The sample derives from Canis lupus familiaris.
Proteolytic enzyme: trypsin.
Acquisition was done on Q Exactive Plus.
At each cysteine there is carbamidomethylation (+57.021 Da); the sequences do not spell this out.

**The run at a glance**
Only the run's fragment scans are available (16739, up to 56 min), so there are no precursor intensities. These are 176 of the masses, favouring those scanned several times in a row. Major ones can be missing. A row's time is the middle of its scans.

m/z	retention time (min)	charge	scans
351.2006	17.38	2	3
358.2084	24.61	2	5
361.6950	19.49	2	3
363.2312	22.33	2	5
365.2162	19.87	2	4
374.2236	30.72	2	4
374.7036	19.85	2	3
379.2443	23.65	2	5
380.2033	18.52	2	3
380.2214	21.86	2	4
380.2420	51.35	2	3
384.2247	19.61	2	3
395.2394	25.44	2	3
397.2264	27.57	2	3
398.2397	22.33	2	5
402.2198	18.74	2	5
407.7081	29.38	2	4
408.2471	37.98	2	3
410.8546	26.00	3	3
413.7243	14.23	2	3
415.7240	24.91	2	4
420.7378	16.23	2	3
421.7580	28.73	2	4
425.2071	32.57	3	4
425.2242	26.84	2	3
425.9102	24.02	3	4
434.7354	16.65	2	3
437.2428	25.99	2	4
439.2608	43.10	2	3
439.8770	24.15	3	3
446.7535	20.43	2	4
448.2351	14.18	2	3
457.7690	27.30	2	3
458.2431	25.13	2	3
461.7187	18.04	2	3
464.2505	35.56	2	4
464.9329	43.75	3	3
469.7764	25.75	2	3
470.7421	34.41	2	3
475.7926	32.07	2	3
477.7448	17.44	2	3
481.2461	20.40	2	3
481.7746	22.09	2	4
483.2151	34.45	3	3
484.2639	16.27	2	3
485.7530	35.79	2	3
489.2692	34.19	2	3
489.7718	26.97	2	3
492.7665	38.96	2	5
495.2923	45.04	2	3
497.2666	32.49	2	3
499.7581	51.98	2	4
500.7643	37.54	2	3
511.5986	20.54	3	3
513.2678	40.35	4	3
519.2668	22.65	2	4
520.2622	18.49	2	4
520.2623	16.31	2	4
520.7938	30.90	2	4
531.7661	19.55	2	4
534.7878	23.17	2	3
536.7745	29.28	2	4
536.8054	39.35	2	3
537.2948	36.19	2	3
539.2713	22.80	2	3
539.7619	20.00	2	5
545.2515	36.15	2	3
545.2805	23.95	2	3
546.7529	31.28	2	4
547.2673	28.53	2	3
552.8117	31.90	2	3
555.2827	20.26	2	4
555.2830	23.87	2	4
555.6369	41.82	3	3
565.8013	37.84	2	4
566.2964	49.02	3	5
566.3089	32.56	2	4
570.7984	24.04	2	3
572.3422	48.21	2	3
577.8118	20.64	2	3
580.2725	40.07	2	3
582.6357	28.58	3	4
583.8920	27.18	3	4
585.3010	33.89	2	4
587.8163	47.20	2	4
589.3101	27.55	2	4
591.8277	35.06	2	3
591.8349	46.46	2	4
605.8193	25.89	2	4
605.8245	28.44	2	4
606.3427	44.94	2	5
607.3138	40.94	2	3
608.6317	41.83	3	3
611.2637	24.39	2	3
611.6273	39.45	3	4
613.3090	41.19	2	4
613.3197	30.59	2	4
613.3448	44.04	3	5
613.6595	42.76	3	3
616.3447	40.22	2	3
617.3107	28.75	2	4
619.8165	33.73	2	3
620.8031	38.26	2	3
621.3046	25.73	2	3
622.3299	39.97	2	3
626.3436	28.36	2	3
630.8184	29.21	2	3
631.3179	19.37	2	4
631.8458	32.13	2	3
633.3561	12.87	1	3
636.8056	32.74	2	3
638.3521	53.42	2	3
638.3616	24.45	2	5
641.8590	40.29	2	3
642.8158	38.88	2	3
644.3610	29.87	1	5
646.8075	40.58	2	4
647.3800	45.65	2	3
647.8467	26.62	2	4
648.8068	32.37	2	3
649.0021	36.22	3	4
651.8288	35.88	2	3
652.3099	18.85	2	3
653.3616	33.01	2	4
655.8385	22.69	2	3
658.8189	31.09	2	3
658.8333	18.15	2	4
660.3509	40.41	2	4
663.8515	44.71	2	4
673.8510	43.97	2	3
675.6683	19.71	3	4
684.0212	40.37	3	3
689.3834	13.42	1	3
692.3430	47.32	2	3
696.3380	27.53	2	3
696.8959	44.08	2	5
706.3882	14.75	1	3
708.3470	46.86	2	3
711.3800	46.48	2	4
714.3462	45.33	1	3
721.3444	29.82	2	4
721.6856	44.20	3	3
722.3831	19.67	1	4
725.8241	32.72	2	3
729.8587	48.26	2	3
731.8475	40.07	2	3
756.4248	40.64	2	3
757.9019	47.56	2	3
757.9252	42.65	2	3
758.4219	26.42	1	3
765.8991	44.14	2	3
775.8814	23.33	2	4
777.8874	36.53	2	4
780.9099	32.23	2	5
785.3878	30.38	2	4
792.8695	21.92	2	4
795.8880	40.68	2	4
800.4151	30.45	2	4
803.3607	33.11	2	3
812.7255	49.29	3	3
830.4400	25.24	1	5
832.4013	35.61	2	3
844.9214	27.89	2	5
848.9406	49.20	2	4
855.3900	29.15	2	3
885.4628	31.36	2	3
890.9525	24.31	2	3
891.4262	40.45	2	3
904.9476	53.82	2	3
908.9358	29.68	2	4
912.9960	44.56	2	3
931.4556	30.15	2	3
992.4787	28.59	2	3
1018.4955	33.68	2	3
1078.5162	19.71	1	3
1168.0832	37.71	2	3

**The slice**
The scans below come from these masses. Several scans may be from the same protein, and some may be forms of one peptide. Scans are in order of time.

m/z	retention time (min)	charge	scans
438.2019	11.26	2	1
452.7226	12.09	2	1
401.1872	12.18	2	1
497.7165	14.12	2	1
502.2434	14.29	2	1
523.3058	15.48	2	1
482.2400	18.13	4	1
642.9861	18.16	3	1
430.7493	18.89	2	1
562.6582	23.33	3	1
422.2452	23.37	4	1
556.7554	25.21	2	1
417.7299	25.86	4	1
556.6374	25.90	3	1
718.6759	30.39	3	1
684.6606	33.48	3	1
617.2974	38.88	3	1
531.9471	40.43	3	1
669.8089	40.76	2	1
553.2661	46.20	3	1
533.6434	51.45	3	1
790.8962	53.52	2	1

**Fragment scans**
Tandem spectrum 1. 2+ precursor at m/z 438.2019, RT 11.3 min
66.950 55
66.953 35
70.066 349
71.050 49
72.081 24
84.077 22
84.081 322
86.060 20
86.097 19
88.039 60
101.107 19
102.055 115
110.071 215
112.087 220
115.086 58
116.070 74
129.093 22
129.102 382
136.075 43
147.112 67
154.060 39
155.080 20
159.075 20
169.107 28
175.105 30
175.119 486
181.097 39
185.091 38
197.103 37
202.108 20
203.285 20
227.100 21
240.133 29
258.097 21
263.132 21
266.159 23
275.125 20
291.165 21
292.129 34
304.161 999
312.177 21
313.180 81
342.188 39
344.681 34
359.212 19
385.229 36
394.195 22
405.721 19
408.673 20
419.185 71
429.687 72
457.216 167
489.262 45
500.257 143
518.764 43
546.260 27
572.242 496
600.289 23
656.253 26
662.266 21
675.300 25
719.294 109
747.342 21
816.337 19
Matched peaks:
- 88.039: imm. D
- 102.055: imm. E
- 112.087: imm. R-NH3
- 175.119: y1
- 197.103: b2-NH3
- 304.161: y2
- 342.188: b4
- 419.185: y3
- 429.687: prec-NH3²⁺
- 457.216: b5
- 572.242: b6
- 719.294: y7
Candidate peptides:
1. RGGADDER 99%
From: Eukaryotic translation initiation factor 3 subunit A (EIF3A, A0A8C0Z702)

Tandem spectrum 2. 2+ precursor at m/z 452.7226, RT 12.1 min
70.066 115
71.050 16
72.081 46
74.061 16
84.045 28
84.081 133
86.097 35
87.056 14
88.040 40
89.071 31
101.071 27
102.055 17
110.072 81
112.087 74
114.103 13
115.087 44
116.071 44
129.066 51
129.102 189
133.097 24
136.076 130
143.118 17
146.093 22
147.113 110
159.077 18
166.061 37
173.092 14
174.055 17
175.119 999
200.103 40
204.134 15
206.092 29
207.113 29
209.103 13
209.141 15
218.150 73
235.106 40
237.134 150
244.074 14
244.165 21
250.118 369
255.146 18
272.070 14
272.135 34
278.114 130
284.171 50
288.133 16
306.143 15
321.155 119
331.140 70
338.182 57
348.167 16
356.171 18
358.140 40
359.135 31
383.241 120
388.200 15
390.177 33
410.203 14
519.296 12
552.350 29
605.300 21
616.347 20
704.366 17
Matched peaks:
- 70.066: imm. P
- 84.045: imm. Q-NH3
- 84.081: imm. K-NH3
- 101.071: a1
- 129.102: y1-H2O
- 147.113: y1
- 272.070: b2-NH3
- 519.296: y4
- 552.350: y5-CH4SO
- 616.347: y5
Candidate peptides:
1. QCPPM(ox)KK 90%
From: Procollagen C-endopeptidase enhancer (PCOLCE, A0A8C0SJ81)

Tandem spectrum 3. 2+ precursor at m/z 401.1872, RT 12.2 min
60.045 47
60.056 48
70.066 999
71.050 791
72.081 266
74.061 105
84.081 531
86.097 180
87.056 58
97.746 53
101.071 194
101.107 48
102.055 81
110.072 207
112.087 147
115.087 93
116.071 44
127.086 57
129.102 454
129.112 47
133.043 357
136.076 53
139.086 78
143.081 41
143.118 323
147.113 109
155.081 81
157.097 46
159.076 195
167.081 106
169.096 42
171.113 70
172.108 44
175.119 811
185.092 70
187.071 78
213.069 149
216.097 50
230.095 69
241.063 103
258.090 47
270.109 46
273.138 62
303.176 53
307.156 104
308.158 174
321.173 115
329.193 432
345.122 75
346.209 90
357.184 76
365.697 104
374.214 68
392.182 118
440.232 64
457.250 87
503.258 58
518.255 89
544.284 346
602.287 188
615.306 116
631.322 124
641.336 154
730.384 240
Matched peaks:
- 60.045: imm. S
- 70.066: imm. P
- 101.071: imm. Q
- 112.087: imm. R-NH3
- 129.112: imm. R
- 133.043: a1
- 175.119: y1
- 230.095: a2
- 258.090: b2
- 321.173: y6²⁺
- 329.193: y3
- 345.122: b3
- 392.182: prec-H2O²⁺
- 457.250: y4
- 544.284: y5
- 641.336: y6
Candidate peptides:
1. CPSQPGR 90%
From: Procollagen C-endopeptidase enhancer (PCOLCE, A0A8C0SJ81)

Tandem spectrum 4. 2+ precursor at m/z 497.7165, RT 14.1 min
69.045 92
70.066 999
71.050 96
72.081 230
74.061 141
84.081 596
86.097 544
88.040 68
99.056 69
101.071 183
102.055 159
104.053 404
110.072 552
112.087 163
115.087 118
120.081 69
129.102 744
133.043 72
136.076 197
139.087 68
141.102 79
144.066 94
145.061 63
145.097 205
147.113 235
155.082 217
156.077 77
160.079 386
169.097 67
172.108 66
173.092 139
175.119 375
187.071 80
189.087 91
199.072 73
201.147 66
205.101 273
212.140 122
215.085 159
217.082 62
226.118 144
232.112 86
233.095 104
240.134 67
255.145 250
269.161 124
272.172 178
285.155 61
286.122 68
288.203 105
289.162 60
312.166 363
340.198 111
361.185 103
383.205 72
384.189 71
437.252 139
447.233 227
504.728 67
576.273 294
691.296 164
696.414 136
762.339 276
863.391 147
Matched peaks:
- 74.061: imm. T
- 88.040: imm. D
- 102.055: imm. E
- 104.053: imm. M
- 112.087: imm. R-NH3
- 175.119: y1
- 205.101: a2
- 215.085: b2-H2O
- 233.095: b2
- 286.122: b3-H2O
- 289.162: y3
- 447.233: y5
- 576.273: y6
- 691.296: y7
- 762.339: y8
- 863.391: y9
Candidate peptides:
1. MTADEGTGGR 99%
From: Procollagen C-endopeptidase enhancer (PCOLCE, A0A8C0SJ81)

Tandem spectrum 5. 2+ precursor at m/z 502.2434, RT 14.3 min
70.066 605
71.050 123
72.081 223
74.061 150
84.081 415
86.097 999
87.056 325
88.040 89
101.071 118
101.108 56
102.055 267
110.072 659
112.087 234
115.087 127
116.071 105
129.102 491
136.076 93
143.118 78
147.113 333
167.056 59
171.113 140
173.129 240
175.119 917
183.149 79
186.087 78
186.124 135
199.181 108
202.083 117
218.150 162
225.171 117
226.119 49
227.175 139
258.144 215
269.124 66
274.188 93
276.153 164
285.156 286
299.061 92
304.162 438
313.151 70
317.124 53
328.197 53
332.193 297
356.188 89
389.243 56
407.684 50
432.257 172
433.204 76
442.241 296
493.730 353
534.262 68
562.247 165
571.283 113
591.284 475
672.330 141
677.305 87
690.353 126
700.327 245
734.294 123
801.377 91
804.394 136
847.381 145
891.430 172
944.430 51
Matched peaks:
- 86.097: imm. L/I
- 88.040: imm. D
- 102.055: imm. E
- 112.087: imm. R-NH3
- 175.119: y1
- 304.162: y2
- 433.204: y3
- 442.241: b4
- 493.730: prec-NH3²⁺
- 562.247: y4
- 571.283: b5
- 700.327: b6
- 734.294: y6
- 847.381: y7
Candidate peptides:
1. RLGDEEER 99%
From: Eukaryotic translation initiation factor 3 subunit A (EIF3A, A0A8C0Z702)
Likely also present: ISNVGSNSAR/2 at m/z 502.76, with y5 534.262, y6 591.284, b7 672.330, y7 690.353, y8 804.394, y9 891.430

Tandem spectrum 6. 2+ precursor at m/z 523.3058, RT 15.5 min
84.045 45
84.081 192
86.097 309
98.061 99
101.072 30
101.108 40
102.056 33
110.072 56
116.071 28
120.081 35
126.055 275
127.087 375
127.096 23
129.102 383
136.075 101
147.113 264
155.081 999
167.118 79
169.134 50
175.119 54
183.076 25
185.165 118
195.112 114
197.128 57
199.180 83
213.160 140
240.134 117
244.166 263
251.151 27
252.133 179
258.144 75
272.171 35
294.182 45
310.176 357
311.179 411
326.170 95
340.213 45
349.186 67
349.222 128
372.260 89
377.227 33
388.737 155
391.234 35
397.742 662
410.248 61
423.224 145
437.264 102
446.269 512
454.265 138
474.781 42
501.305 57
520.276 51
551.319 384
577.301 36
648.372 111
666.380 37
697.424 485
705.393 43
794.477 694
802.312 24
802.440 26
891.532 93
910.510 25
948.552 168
Matched peaks:
- 84.045: imm. E-H2O
- 84.081: imm. K-NH3
- 101.108: imm. K
- 102.056: imm. E
- 127.087: a2
- 129.102: y1-H2O
- 147.113: y1
- 155.081: b2
- 167.118: int PP-CO
- 169.134: int PV-CO
- 195.112: int PP
- 197.128: int PV
- 240.134: int EK-H2O
- 244.166: y2
- 252.133: b3
- 258.144: int EK
- 294.182: int PPV
- 326.170: int PVE
- 340.213: y6-H2O²⁺
- 349.186: b4
- 372.260: y3
- 388.737: y7-H2O²⁺
- 391.234: int PPPV
- 397.742: y7²⁺
- 423.224: int PPVE
- 437.264: y8-H2O²⁺
- 446.269: y8²⁺
- 454.265: int PVEK
- 474.781: y9²⁺
- 501.305: y4
- 520.276: int PPPVE
- 551.319: int PPVEK
- 648.372: int PPPVEK
- 697.424: y6
- 794.477: y7
- 802.440: b8
- 891.532: y8
- 948.552: y9
Candidate peptides:
1. PGPPPVEKPK 99%
From: Procollagen C-endopeptidase enhancer (PCOLCE, A0A8C0SJ81)

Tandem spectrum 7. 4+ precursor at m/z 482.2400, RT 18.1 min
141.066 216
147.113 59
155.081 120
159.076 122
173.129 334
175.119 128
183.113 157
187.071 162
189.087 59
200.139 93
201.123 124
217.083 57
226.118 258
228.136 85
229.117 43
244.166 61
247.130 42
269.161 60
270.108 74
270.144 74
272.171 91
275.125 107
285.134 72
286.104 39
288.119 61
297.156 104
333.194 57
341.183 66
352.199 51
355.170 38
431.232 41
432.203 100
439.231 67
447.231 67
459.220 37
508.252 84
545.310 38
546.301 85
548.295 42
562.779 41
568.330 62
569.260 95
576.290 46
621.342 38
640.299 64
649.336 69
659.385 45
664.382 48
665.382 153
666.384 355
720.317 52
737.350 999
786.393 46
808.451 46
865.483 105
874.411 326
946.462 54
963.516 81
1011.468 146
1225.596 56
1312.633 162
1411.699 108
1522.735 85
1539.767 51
Matched peaks:
- 159.076: a2
- 173.129: int TV-CO
- 175.119: y1
- 183.113: int TV-H2O
- 187.071: b2
- 189.087: int ST
- 200.139: int VQ-CO
- 201.123: int TV
- 217.083: int DT
- 228.136: int VQ
- 247.130: int HH-CO
- 270.108: b3-H2O
- 272.171: y2
- 275.125: int HH
- 285.134: y4²⁺
- 288.119: b3
- 352.199: int TLH
- 432.203: y3
- 439.231: int STLH
- 562.779: y9²⁺
- 569.260: y4
- 640.299: y5
- 720.317: y6-NH3
- 737.350: y6
- 874.411: y7
- 1011.468: y8
- 1225.596: y10
- 1312.633: y11
- 1411.699: y12
- 1522.735: y13-NH3
- 1539.767: y13
Candidate peptides:
1. ADTVQVSTLHHPAHCPR 99%
From: peptidylprolyl isomerase (FKBP10, A0A8C0YU11)

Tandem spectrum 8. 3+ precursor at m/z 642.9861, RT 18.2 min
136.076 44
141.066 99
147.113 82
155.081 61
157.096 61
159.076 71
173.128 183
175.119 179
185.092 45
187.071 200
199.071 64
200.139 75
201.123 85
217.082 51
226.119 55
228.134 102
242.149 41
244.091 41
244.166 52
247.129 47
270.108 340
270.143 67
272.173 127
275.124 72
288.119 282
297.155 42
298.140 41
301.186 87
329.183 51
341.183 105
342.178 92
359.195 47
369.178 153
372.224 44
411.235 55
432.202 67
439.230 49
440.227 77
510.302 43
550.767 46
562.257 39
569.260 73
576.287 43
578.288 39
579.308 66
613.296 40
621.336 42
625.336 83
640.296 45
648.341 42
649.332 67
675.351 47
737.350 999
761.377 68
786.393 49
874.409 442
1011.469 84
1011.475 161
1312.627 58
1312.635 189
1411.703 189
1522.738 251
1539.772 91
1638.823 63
Matched peaks:
- 159.076: a2
- 173.128: int TV-CO
- 175.119: y1
- 187.071: b2
- 199.071: int DT-H2O
- 200.139: int VQ-CO
- 201.123: int TV
- 217.082: int DT
- 228.134: int VQ
- 247.129: int HH-CO
- 270.108: b3-H2O
- 272.173: y2
- 275.124: int HH
- 288.119: b3
- 329.183: int TVQ
- 369.178: y6²⁺
- 432.202: y3
- 439.230: int STLH
- 569.260: y4
- 613.296: y10²⁺
- 640.296: y5
- 737.350: y6
- 761.377: y13-H2O²⁺
- 874.409: y7
- 1011.469: y8
- 1312.635: y11
- 1411.703: y12
- 1522.738: y13-NH3
- 1539.772: y13
- 1638.823: y14
Candidate peptides:
1. ADTVQVSTLHHPAHCPR isolated at M+1 99%
From: peptidylprolyl isomerase (FKBP10, A0A8C0YU11)

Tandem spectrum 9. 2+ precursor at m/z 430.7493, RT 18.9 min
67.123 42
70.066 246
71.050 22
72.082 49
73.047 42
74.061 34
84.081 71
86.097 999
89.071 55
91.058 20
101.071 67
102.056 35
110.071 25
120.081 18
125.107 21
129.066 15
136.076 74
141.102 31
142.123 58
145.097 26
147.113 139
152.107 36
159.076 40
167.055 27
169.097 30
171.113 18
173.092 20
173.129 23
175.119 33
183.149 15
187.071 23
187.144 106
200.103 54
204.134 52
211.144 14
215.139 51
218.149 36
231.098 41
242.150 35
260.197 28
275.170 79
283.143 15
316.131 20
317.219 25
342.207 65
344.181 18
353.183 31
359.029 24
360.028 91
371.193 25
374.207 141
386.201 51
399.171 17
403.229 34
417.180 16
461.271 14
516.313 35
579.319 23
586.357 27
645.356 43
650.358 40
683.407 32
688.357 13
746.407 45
Matched peaks:
- 74.061: imm. T
- 84.081: imm. K-NH3
- 86.097: imm. L/I
- 101.071: imm. Q
- 102.056: imm. E
- 129.066: int AG
- 147.113: y1
- 187.144: a2
- 200.103: int QA
- 204.134: y2
- 215.139: b2
- 231.098: int TE
- 242.150: int LQ
- 275.170: y3
- 344.181: b3
- 353.183: int ELQ-H2O
- 371.193: int ELQ
- 386.201: y4-NH3
- 403.229: y4
- 516.313: y5
- 645.356: y6
- 746.407: y7
Candidate peptides:
1. LTELQAGK isolated at M+1 99%
From: Glucosidase 2 subunit beta (PRKCSH, A0A8C0NY04)

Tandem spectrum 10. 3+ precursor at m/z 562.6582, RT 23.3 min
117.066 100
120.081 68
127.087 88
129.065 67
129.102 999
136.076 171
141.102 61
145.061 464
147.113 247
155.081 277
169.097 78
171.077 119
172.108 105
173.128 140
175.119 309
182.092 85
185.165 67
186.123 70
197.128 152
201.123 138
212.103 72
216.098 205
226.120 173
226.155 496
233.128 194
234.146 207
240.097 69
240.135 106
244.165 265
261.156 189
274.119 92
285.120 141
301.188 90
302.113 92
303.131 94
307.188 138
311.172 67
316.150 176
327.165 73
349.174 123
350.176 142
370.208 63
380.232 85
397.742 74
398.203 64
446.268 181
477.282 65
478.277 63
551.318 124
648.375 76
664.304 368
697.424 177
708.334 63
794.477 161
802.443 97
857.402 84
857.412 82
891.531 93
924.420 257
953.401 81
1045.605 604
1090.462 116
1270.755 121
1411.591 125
Compared with scan 6, the neutral mass is about 640.36 Da heavier. Shared peaks include scan 6's y1, y2, y6, y7, y7²⁺, y8 and y8²⁺.
Matched peaks:
- 117.066: a2
- 129.102: y1-H2O
- 145.061: b2
- 147.113: y1
- 216.098: b3
- 226.155: y2-H2O
- 244.165: y2
- 285.120: b4-H2O
- 303.131: b4
- 380.232: int PKPG
- 397.742: y7²⁺
- 398.203: b5-H2O
- 446.268: y8²⁺
- 477.282: int PKPGP
- 551.318: int PPVEK
- 648.375: int PPPVEK
- 697.424: y6
- 794.477: y7
- 891.531: y8
- 1045.605: y10
- 1270.755: y12
Candidate peptides:
1. SGASLPKPGPPPVEKPK 99%
From: Procollagen C-endopeptidase enhancer (PCOLCE, A0A8C0SJ81)

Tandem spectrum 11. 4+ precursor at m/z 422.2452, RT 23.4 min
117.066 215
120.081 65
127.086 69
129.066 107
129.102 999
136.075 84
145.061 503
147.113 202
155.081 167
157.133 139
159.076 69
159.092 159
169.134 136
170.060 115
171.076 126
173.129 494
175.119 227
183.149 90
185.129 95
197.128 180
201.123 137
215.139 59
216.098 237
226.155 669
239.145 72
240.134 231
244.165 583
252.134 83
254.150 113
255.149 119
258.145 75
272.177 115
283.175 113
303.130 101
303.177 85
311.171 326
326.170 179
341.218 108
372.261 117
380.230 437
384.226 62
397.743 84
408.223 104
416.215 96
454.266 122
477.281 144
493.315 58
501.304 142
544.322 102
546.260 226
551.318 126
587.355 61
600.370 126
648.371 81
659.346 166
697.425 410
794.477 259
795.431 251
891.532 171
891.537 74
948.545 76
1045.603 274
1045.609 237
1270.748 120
The same neutral mass as scan 10, at another charge and at about the same time. Shared peaks include scan 10's y1, y2, y6, y7, y7²⁺, y8, y10 and y12.
Matched peaks:
- 117.066: a2
- 129.102: y1-H2O
- 145.061: b2
- 147.113: y1
- 216.098: b3
- 226.155: y2-H2O
- 244.165: y2
- 252.134: int PGP
- 283.175: int KPG
- 303.130: b4
- 326.170: int PVE
- 372.261: y3
- 380.230: int PKPG
- 397.743: y7²⁺
- 416.215: b5
- 454.266: int PVEK
- 477.281: int PKPGP
- 501.304: y4
- 551.318: int PPVEK
- 587.355: y11²⁺
- 600.370: y5
- 648.371: int PPPVEK
- 697.425: y6
- 794.477: y7
- 795.431: b9
- 891.532: y8
- 948.545: y9
- 1045.603: y10
- 1270.748: y12
Candidate peptides:
1. SGASLPKPGPPPVEKPK 99%
From: Procollagen C-endopeptidase enhancer (PCOLCE, A0A8C0SJ81)

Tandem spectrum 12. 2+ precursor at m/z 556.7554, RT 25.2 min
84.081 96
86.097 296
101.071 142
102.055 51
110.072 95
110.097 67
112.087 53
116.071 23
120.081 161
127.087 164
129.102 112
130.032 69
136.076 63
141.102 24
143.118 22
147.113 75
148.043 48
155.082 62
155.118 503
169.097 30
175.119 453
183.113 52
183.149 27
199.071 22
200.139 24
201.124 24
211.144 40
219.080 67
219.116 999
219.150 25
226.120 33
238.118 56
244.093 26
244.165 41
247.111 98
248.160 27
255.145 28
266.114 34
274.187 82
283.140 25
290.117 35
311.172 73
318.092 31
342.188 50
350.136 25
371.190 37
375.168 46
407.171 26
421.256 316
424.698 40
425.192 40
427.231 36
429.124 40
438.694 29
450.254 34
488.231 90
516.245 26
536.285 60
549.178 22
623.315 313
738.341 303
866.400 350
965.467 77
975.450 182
Matched peaks:
- 101.071: imm. Q
- 112.087: imm. R-NH3
- 120.081: imm. F
- 175.119: y1
- 183.113: b2-CH4SO
- 219.116: a2
- 244.093: int QD
- 247.111: b2
- 274.187: y2
- 311.172: b3-CH4SO
- 318.092: int DSD
- 350.136: int SDF
- 375.168: b3
- 421.256: y3
- 424.698: y7-H2O²⁺
- 425.192: y7-NH3²⁺
- 536.285: y4
- 623.315: y5
- 738.341: y6
- 866.400: y7
- 965.467: y8
Candidate peptides:
1. M(ox)VQDSDFVR 99%
From: peptidylprolyl isomerase (FKBP10, A0A8C0YU11)

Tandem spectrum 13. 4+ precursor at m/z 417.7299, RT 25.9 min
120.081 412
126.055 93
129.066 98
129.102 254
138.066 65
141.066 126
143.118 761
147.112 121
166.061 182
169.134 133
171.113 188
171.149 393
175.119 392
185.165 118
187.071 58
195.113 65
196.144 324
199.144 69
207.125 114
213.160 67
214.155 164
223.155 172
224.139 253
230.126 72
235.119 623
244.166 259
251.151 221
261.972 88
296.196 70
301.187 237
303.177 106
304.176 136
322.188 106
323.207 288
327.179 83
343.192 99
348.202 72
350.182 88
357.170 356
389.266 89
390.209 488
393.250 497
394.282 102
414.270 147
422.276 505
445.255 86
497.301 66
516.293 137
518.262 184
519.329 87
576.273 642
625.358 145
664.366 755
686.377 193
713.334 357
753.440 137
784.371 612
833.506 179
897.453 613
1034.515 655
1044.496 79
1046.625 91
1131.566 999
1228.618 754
Matched peaks:
- 129.066: int GA
- 171.149: int VV-CO
- 175.119: y1
- 185.165: int LV-CO
- 187.071: int GE
- 195.113: int PP
- 199.144: int VV
- 207.125: int PH-CO
- 213.160: int LV
- 214.155: a2
- 223.155: int HL-CO
- 224.139: b2-H2O
- 235.119: int PH
- 251.151: int HL
- 296.196: int VVP
- 303.177: y3
- 322.188: int HLA
- 323.207: b3-H2O
- 348.202: int PHL
- 357.170: y7²⁺
- 390.209: y4
- 393.250: int VVPP
- 422.276: b4-H2O
- 445.255: int PPHL
- 516.293: int PPHLA
- 519.329: b5-H2O
- 576.273: y6
- 713.334: y7
- 753.440: b7-H2O
- 784.371: y8
- 897.453: y9
- 1034.515: y10
- 1131.566: y11
- 1228.618: y12
Candidate peptides:
1. QLVVPPHLAHGESGAR 99%
From: peptidylprolyl isomerase (FKBP10, A0A8C0YU11)

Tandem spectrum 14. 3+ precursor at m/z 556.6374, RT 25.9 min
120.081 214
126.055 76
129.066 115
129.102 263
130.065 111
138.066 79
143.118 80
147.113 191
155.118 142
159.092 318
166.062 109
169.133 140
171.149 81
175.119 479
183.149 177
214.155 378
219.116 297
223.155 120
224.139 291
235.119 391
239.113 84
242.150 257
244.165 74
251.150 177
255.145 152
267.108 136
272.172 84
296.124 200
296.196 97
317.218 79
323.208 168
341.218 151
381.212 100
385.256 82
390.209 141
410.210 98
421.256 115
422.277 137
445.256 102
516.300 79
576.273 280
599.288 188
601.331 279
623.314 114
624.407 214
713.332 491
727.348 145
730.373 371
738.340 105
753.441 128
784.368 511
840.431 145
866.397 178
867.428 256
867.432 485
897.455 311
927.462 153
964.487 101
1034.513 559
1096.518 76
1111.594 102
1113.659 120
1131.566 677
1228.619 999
Same neutral mass as scan 13, at another charge and at about the same time. Shared peaks include that scan's y4, y6, y7, y8, y9, y10, y11 and y12.
Matched peaks:
- 129.066: int GA
- 175.119: y1
- 214.155: a2
- 223.155: int HL-CO
- 224.139: b2-H2O
- 235.119: int PH
- 242.150: b2
- 251.150: int HL
- 296.196: int VVP
- 323.208: b3-H2O
- 341.218: b3
- 390.209: y4
- 422.277: b4-H2O
- 445.256: int PPHL
- 576.273: y6
- 713.332: y7
- 753.441: b7-H2O
- 784.368: y8
- 897.455: y9
- 1034.513: y10
- 1131.566: y11
- 1228.619: y12
Candidate peptides:
1. QLVVPPHLAHGESGAR 99%
From: peptidylprolyl isomerase (FKBP10, A0A8C0YU11)
Likely also present: WSLQSEAHR/2 at m/z 557.28, with y5 599.288, y6 727.348, y7 840.431, y8 927.462

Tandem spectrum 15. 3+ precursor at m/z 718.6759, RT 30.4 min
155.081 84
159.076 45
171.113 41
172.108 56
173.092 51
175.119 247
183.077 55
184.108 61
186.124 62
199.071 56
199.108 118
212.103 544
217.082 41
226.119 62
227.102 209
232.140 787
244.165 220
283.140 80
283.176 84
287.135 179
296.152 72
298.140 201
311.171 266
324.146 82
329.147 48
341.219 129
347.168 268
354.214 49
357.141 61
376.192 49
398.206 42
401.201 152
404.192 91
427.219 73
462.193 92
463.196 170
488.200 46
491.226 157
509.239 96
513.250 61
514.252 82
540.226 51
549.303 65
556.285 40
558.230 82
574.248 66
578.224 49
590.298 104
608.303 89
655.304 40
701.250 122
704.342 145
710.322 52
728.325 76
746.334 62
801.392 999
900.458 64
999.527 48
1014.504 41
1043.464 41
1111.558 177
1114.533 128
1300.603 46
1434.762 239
Matched peaks:
- 159.076: b2
- 244.165: y2
- 283.140: int APN
- 287.135: y5-NH3²⁺
- 298.140: int PEA
- 311.171: int PNV
- 329.147: int EAQ
- 357.141: b4-H2O
- 398.206: int QATP
- 401.201: y7²⁺
- 404.192: y3
- 491.226: y4
- 509.239: int PEAPN
- 556.285: y10²⁺
- 574.248: b6
- 590.298: y5
- 608.303: int PEAPNV
- 704.342: y6
- 728.325: b8-H2O
- 746.334: b8
- 801.392: y7
- 900.458: y8
- 1014.504: y9
- 1043.464: b11
- 1111.558: y10
Candidate peptides:
1. ASSEAQATPEAPNVPNVSCPK 99%
From: Procollagen C-endopeptidase enhancer (PCOLCE, A0A8C0SJ81)

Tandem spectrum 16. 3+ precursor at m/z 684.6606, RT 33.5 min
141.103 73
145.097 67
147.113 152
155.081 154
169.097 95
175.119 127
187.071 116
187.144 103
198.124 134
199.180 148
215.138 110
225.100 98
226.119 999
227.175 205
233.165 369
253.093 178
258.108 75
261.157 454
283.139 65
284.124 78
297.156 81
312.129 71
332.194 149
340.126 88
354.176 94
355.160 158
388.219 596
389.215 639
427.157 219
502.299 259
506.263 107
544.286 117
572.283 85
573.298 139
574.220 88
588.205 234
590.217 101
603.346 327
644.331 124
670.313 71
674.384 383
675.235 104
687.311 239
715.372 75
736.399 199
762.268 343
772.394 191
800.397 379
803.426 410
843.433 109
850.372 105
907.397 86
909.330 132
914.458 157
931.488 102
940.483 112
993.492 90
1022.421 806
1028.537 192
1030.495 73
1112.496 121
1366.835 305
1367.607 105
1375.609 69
Matched peaks:
- 147.113: y1
- 187.144: int TL-CO
- 198.124: int PQ-CO
- 215.138: int TL
- 225.100: int SH
- 226.119: int PQ
- 233.165: a2
- 253.093: int HD
- 258.108: int QE
- 261.157: b2
- 312.129: int SSH
- 332.194: y3
- 340.126: int SHD
- 355.160: int PQE
- 389.215: y4
- 427.157: int SSHD
- 502.299: y5
- 506.263: y10-NH3²⁺
- 544.286: a5
- 572.283: b5
- 603.346: y6
- 674.384: y7
- 687.311: b6
- 803.426: y8
- 850.372: b7
- 907.397: b8
- 914.458: y9-NH3
- 931.488: y9
- 1022.421: b9
- 1028.537: y10
Candidate peptides:
1. LFSSHDYGDPQEATLGANK isolated at M+2 99%
From: peptidylprolyl isomerase (FKBP10, A0A8C0YU11)

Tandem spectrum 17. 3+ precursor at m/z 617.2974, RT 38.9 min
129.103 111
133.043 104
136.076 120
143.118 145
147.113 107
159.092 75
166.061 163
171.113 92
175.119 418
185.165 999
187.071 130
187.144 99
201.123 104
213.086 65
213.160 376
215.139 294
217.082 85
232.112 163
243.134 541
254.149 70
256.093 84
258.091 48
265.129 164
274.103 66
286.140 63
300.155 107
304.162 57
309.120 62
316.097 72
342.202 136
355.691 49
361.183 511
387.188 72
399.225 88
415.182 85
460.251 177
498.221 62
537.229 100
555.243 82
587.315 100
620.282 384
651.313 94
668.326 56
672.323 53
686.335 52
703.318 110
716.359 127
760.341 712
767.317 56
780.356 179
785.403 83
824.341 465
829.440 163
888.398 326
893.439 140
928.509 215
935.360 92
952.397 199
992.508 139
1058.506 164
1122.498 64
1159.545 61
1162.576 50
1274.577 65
Matched peaks:
- 133.043: imm. C(cam)
- 175.119: y1
- 185.165: a2
- 213.160: b2
- 256.093: int DTG-H2O
- 274.103: int DTG
- 286.140: int GLD
- 300.155: int IEG
- 304.162: y2
- 342.202: b3
- 361.183: y3
- 387.188: int GLDT
- 399.225: b4
- 415.182: int EGLD
- 460.251: y4
- 620.282: y5
- 703.318: y6-CH4SO
- 760.341: y7-CH4SO
- 767.317: y6
- 785.403: b8
- 824.341: y7
- 888.398: y8-CH4SO
- 952.397: y8
- 1058.506: y10-CH4SO
- 1122.498: y10
- 1159.545: y11-CH4SO
- 1274.577: y12-CH4SO
Candidate peptides:
1. VIEGLDTGLQGM(ox)CVGER 99%
From: peptidylprolyl isomerase (FKBP10, A0A8C0YU11)
Likely also present: IEVIEIM(ox)TDR/2 at m/z 617.82, with b2 243.134, y5 651.313, y6 780.356, y7 893.439, y8 992.508

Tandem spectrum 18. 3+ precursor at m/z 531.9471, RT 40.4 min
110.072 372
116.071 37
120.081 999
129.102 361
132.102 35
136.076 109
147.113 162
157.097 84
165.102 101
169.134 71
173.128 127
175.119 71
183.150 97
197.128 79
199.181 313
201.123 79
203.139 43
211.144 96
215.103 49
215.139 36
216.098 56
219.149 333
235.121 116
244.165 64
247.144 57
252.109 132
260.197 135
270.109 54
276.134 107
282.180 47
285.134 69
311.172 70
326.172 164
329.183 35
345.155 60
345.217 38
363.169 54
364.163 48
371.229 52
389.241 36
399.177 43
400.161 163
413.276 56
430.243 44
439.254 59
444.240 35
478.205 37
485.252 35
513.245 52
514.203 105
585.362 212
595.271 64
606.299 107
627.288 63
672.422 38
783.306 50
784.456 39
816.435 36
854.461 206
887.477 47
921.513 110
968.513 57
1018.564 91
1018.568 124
Matched peaks:
- 110.072: imm. H
- 120.081: imm. F
- 129.102: y1-H2O
- 147.113: y1
- 199.181: a2
- 260.197: y2
- 270.109: int PGD
- 326.172: int PVE
- 371.229: y3-H2O
- 389.241: y3
- 399.177: int FHN
- 400.161: int DFH
- 439.254: int PVEI
- 513.245: int IDFH
- 514.203: int DFHN
- 585.362: y5
- 595.271: int PGDPVE
- 854.461: y8
- 968.513: y9
Candidate peptides:
1. IIDFHNPGDPVEIK 90%
From: peptidylprolyl isomerase (FKBP10, A0A8C0YU11)

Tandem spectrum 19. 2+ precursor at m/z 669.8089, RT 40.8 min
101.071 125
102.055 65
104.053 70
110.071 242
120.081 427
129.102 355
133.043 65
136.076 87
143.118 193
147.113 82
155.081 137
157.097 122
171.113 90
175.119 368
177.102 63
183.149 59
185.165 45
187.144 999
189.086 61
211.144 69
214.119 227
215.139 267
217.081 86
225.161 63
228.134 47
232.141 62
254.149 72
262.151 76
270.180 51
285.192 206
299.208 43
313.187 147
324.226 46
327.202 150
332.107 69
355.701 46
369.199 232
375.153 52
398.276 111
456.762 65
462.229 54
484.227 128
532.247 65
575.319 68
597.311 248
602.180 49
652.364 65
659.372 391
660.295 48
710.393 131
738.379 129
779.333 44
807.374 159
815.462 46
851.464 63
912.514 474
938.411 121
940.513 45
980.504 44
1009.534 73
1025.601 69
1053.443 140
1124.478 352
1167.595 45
Matched peaks:
- 101.071: imm. Q
- 104.053: imm. M
- 120.081: imm. F
- 175.119: y1
- 187.144: a2
- 215.139: b2
- 532.247: b5
- 660.295: y5
- 807.374: b7
- 938.411: y7
- 1053.443: y8
- 1124.478: y9
Candidate peptides:
1. TIADMFQNQDR 99%
From: peptidylprolyl isomerase (FKBP10, A0A8C0YU11)

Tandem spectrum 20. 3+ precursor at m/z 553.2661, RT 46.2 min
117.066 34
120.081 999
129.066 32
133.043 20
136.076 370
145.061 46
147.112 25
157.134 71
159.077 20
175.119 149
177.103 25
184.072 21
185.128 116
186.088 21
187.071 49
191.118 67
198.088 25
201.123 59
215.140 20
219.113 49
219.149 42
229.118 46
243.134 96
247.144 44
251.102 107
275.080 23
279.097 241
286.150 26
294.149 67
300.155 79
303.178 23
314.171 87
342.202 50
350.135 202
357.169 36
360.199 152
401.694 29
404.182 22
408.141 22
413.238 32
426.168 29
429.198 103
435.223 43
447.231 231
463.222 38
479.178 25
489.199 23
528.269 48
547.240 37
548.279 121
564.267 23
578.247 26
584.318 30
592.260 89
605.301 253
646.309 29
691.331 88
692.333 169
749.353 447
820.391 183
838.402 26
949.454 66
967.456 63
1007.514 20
Matched peaks:
- 117.066: int GS-CO
- 120.081: imm. F
- 129.066: int AG
- 136.076: imm. Y
- 145.061: int GS
- 157.134: int AL-CO
- 159.077: int GT
- 175.119: y1
- 185.128: int AL
- 186.088: int GQ
- 187.071: int DA
- 191.118: int FA-CO
- 201.123: int EV-CO
- 215.140: int LE-CO
- 219.113: int FA
- 219.149: int VF-CO
- 229.118: int EV
- 243.134: int LE
- 247.144: int VF
- 251.102: a2
- 279.097: b2
- 286.150: y2-NH3
- 294.149: y6-H2O²⁺
- 300.155: int DAL
- 303.178: y2
- 314.171: int ALE
- 342.202: int LEV
- 350.135: b3
- 360.199: y3
- 401.694: y9-H2O²⁺
- 413.238: int ALEV
- 429.198: int DALE
- 435.223: a4
- 447.231: y4
- 463.222: b4
- 548.279: y5
- 564.267: a5
- 592.260: b5
- 605.301: y6
- 691.331: b6
- 692.333: y7
- 749.353: y8
- 820.391: y9
- 838.402: b7
- 949.454: y10-H2O
- 967.456: y10
Candidate peptides:
1. YDALEVFAGSGTSGQR 99%
From: Procollagen C-endopeptidase enhancer (PCOLCE, A0A8C0SJ81)

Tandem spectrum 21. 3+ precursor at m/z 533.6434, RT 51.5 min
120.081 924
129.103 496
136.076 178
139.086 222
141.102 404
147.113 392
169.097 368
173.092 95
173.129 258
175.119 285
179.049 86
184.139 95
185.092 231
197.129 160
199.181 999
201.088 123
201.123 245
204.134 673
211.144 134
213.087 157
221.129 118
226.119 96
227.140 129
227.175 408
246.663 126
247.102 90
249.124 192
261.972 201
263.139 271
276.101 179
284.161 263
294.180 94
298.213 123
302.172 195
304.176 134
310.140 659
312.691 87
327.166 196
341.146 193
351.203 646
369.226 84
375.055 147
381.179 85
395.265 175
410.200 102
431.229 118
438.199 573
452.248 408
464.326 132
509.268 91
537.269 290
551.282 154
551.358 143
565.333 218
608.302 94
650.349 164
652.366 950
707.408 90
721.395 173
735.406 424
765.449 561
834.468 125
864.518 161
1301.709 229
Matched peaks:
- 120.081: imm. F
- 129.103: y1-H2O
- 141.102: int AP-CO
- 147.113: y1
- 169.097: int AP
- 173.129: int IS-CO
- 185.092: int PD-CO
- 199.181: a2
- 201.123: int IS
- 204.134: y2
- 213.087: int PD
- 221.129: int TF-CO
- 227.175: b2
- 249.124: int TF
- 284.161: int SLT-H2O
- 298.213: b3
- 302.172: int SLT
- 310.140: int PPD
- 341.146: int PDQ
- 351.203: y3
- 381.179: int APPD
- 395.265: b4
- 438.199: int PPDQ
- 452.248: y4
- 537.269: int PPDQV
- 565.333: y5
- 650.349: int PPDQVI
- 652.366: y6
- 707.408: a7
- 735.406: b7
- 765.449: y7
- 834.468: b8
- 864.518: y8
- 1301.709: y12
Candidate peptides:
1. IIAPPDQVISLTFGK 99%
From: Procollagen C-endopeptidase enhancer (PCOLCE, A0A8C0SJ81)

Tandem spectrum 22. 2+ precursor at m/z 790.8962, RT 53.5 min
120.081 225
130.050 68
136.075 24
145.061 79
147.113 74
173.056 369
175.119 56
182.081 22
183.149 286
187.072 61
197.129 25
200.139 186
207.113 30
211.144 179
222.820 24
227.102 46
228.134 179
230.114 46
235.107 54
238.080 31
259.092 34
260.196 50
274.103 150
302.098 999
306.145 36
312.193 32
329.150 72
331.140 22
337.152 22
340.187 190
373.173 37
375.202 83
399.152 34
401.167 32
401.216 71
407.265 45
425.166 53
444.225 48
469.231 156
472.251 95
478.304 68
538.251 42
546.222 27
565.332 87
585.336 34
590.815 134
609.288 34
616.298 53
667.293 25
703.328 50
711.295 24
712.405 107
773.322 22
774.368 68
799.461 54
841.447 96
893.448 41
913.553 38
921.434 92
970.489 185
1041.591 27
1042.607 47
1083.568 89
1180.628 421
Matched peaks:
- 120.081: imm. F
- 145.061: a2
- 147.113: y1
- 173.056: b2
- 183.149: int PL-CO
- 187.072: int GE
- 197.129: int VP
- 207.113: int FS-CO
- 211.144: int PL
- 235.107: int FS
- 259.092: int EE
- 260.196: y2
- 274.103: a3
- 302.098: b3
- 306.145: int FSA
- 340.187: int PLE
- 373.173: a4
- 401.167: b4
- 407.265: y3
- 469.231: int PLEE
- 478.304: y4
- 565.332: y5
- 590.815: y10²⁺
- 616.298: int PLEEF
- 703.328: int PLEEFS
- 712.405: y6
- 841.447: y7
- 970.489: y8
- 1083.568: y9
- 1180.628: y10
Candidate peptides:
1. DGEVPLEEFSAFIK 99%
From: peptidylprolyl isomerase (FKBP10, A0A8C0YU11)

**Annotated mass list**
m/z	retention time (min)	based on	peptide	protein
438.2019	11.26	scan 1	RGGADDER	EIF3A
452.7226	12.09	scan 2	QCPPM(ox)KK	PCOLCE
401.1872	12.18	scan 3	CPSQPGR	PCOLCE
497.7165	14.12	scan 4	MTADEGTGGR	PCOLCE
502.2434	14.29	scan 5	RLGDEEER	EIF3A
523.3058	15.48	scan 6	PGPPPVEKPK	PCOLCE
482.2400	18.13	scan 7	ADTVQVSTLHHPAHCPR	FKBP10
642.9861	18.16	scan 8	ADTVQVSTLHHPAHCPR isolated at M+1	FKBP10
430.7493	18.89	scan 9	LTELQAGK isolated at M+1	PRKCSH
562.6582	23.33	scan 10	SGASLPKPGPPPVEKPK	PCOLCE
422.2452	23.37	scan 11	SGASLPKPGPPPVEKPK	PCOLCE
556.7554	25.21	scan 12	M(ox)VQDSDFVR	FKBP10
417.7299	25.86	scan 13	QLVVPPHLAHGESGAR	FKBP10
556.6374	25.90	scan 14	QLVVPPHLAHGESGAR	FKBP10
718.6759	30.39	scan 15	ASSEAQATPEAPNVPNVSCPK	PCOLCE
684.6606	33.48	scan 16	LFSSHDYGDPQEATLGANK isolated at M+2	FKBP10
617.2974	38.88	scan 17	VIEGLDTGLQGM(ox)CVGER	FKBP10
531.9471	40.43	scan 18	IIDFHNPGDPVEIK	FKBP10
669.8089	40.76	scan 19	TIADMFQNQDR	FKBP10
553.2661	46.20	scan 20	YDALEVFAGSGTSGQR	PCOLCE
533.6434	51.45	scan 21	IIAPPDQVISLTFGK	PCOLCE
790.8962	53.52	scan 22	DGEVPLEEFSAFIK	FKBP10

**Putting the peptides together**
- Scans 1 and 5: 2 peptides of Eukaryotic translation initiation factor 3 subunit A (EIF3A, A0A8C0Z702). These scans cover residues 939-946 and 1050-1057 of its 1350 residues.
- Scans 2, 3, 4, 6, 10, 11, 15, 20 and 21: 8 peptides of Procollagen C-endopeptidase enhancer (PCOLCE, A0A8C0SJ81). These scans cover residues 92-107, 131-140, 190-204, 292-329, 397-403 and 446-452 of its 458 residues.
- Scans 7, 8, 12, 13, 14, 16, 17, 18, 19 and 22: 8 peptides of peptidylprolyl isomerase (FKBP10, A0A8C0YU11). These scans cover residues 153-178, 370-383, 416-451, 453-468, 514-527 and 546-556 of its 582 residues.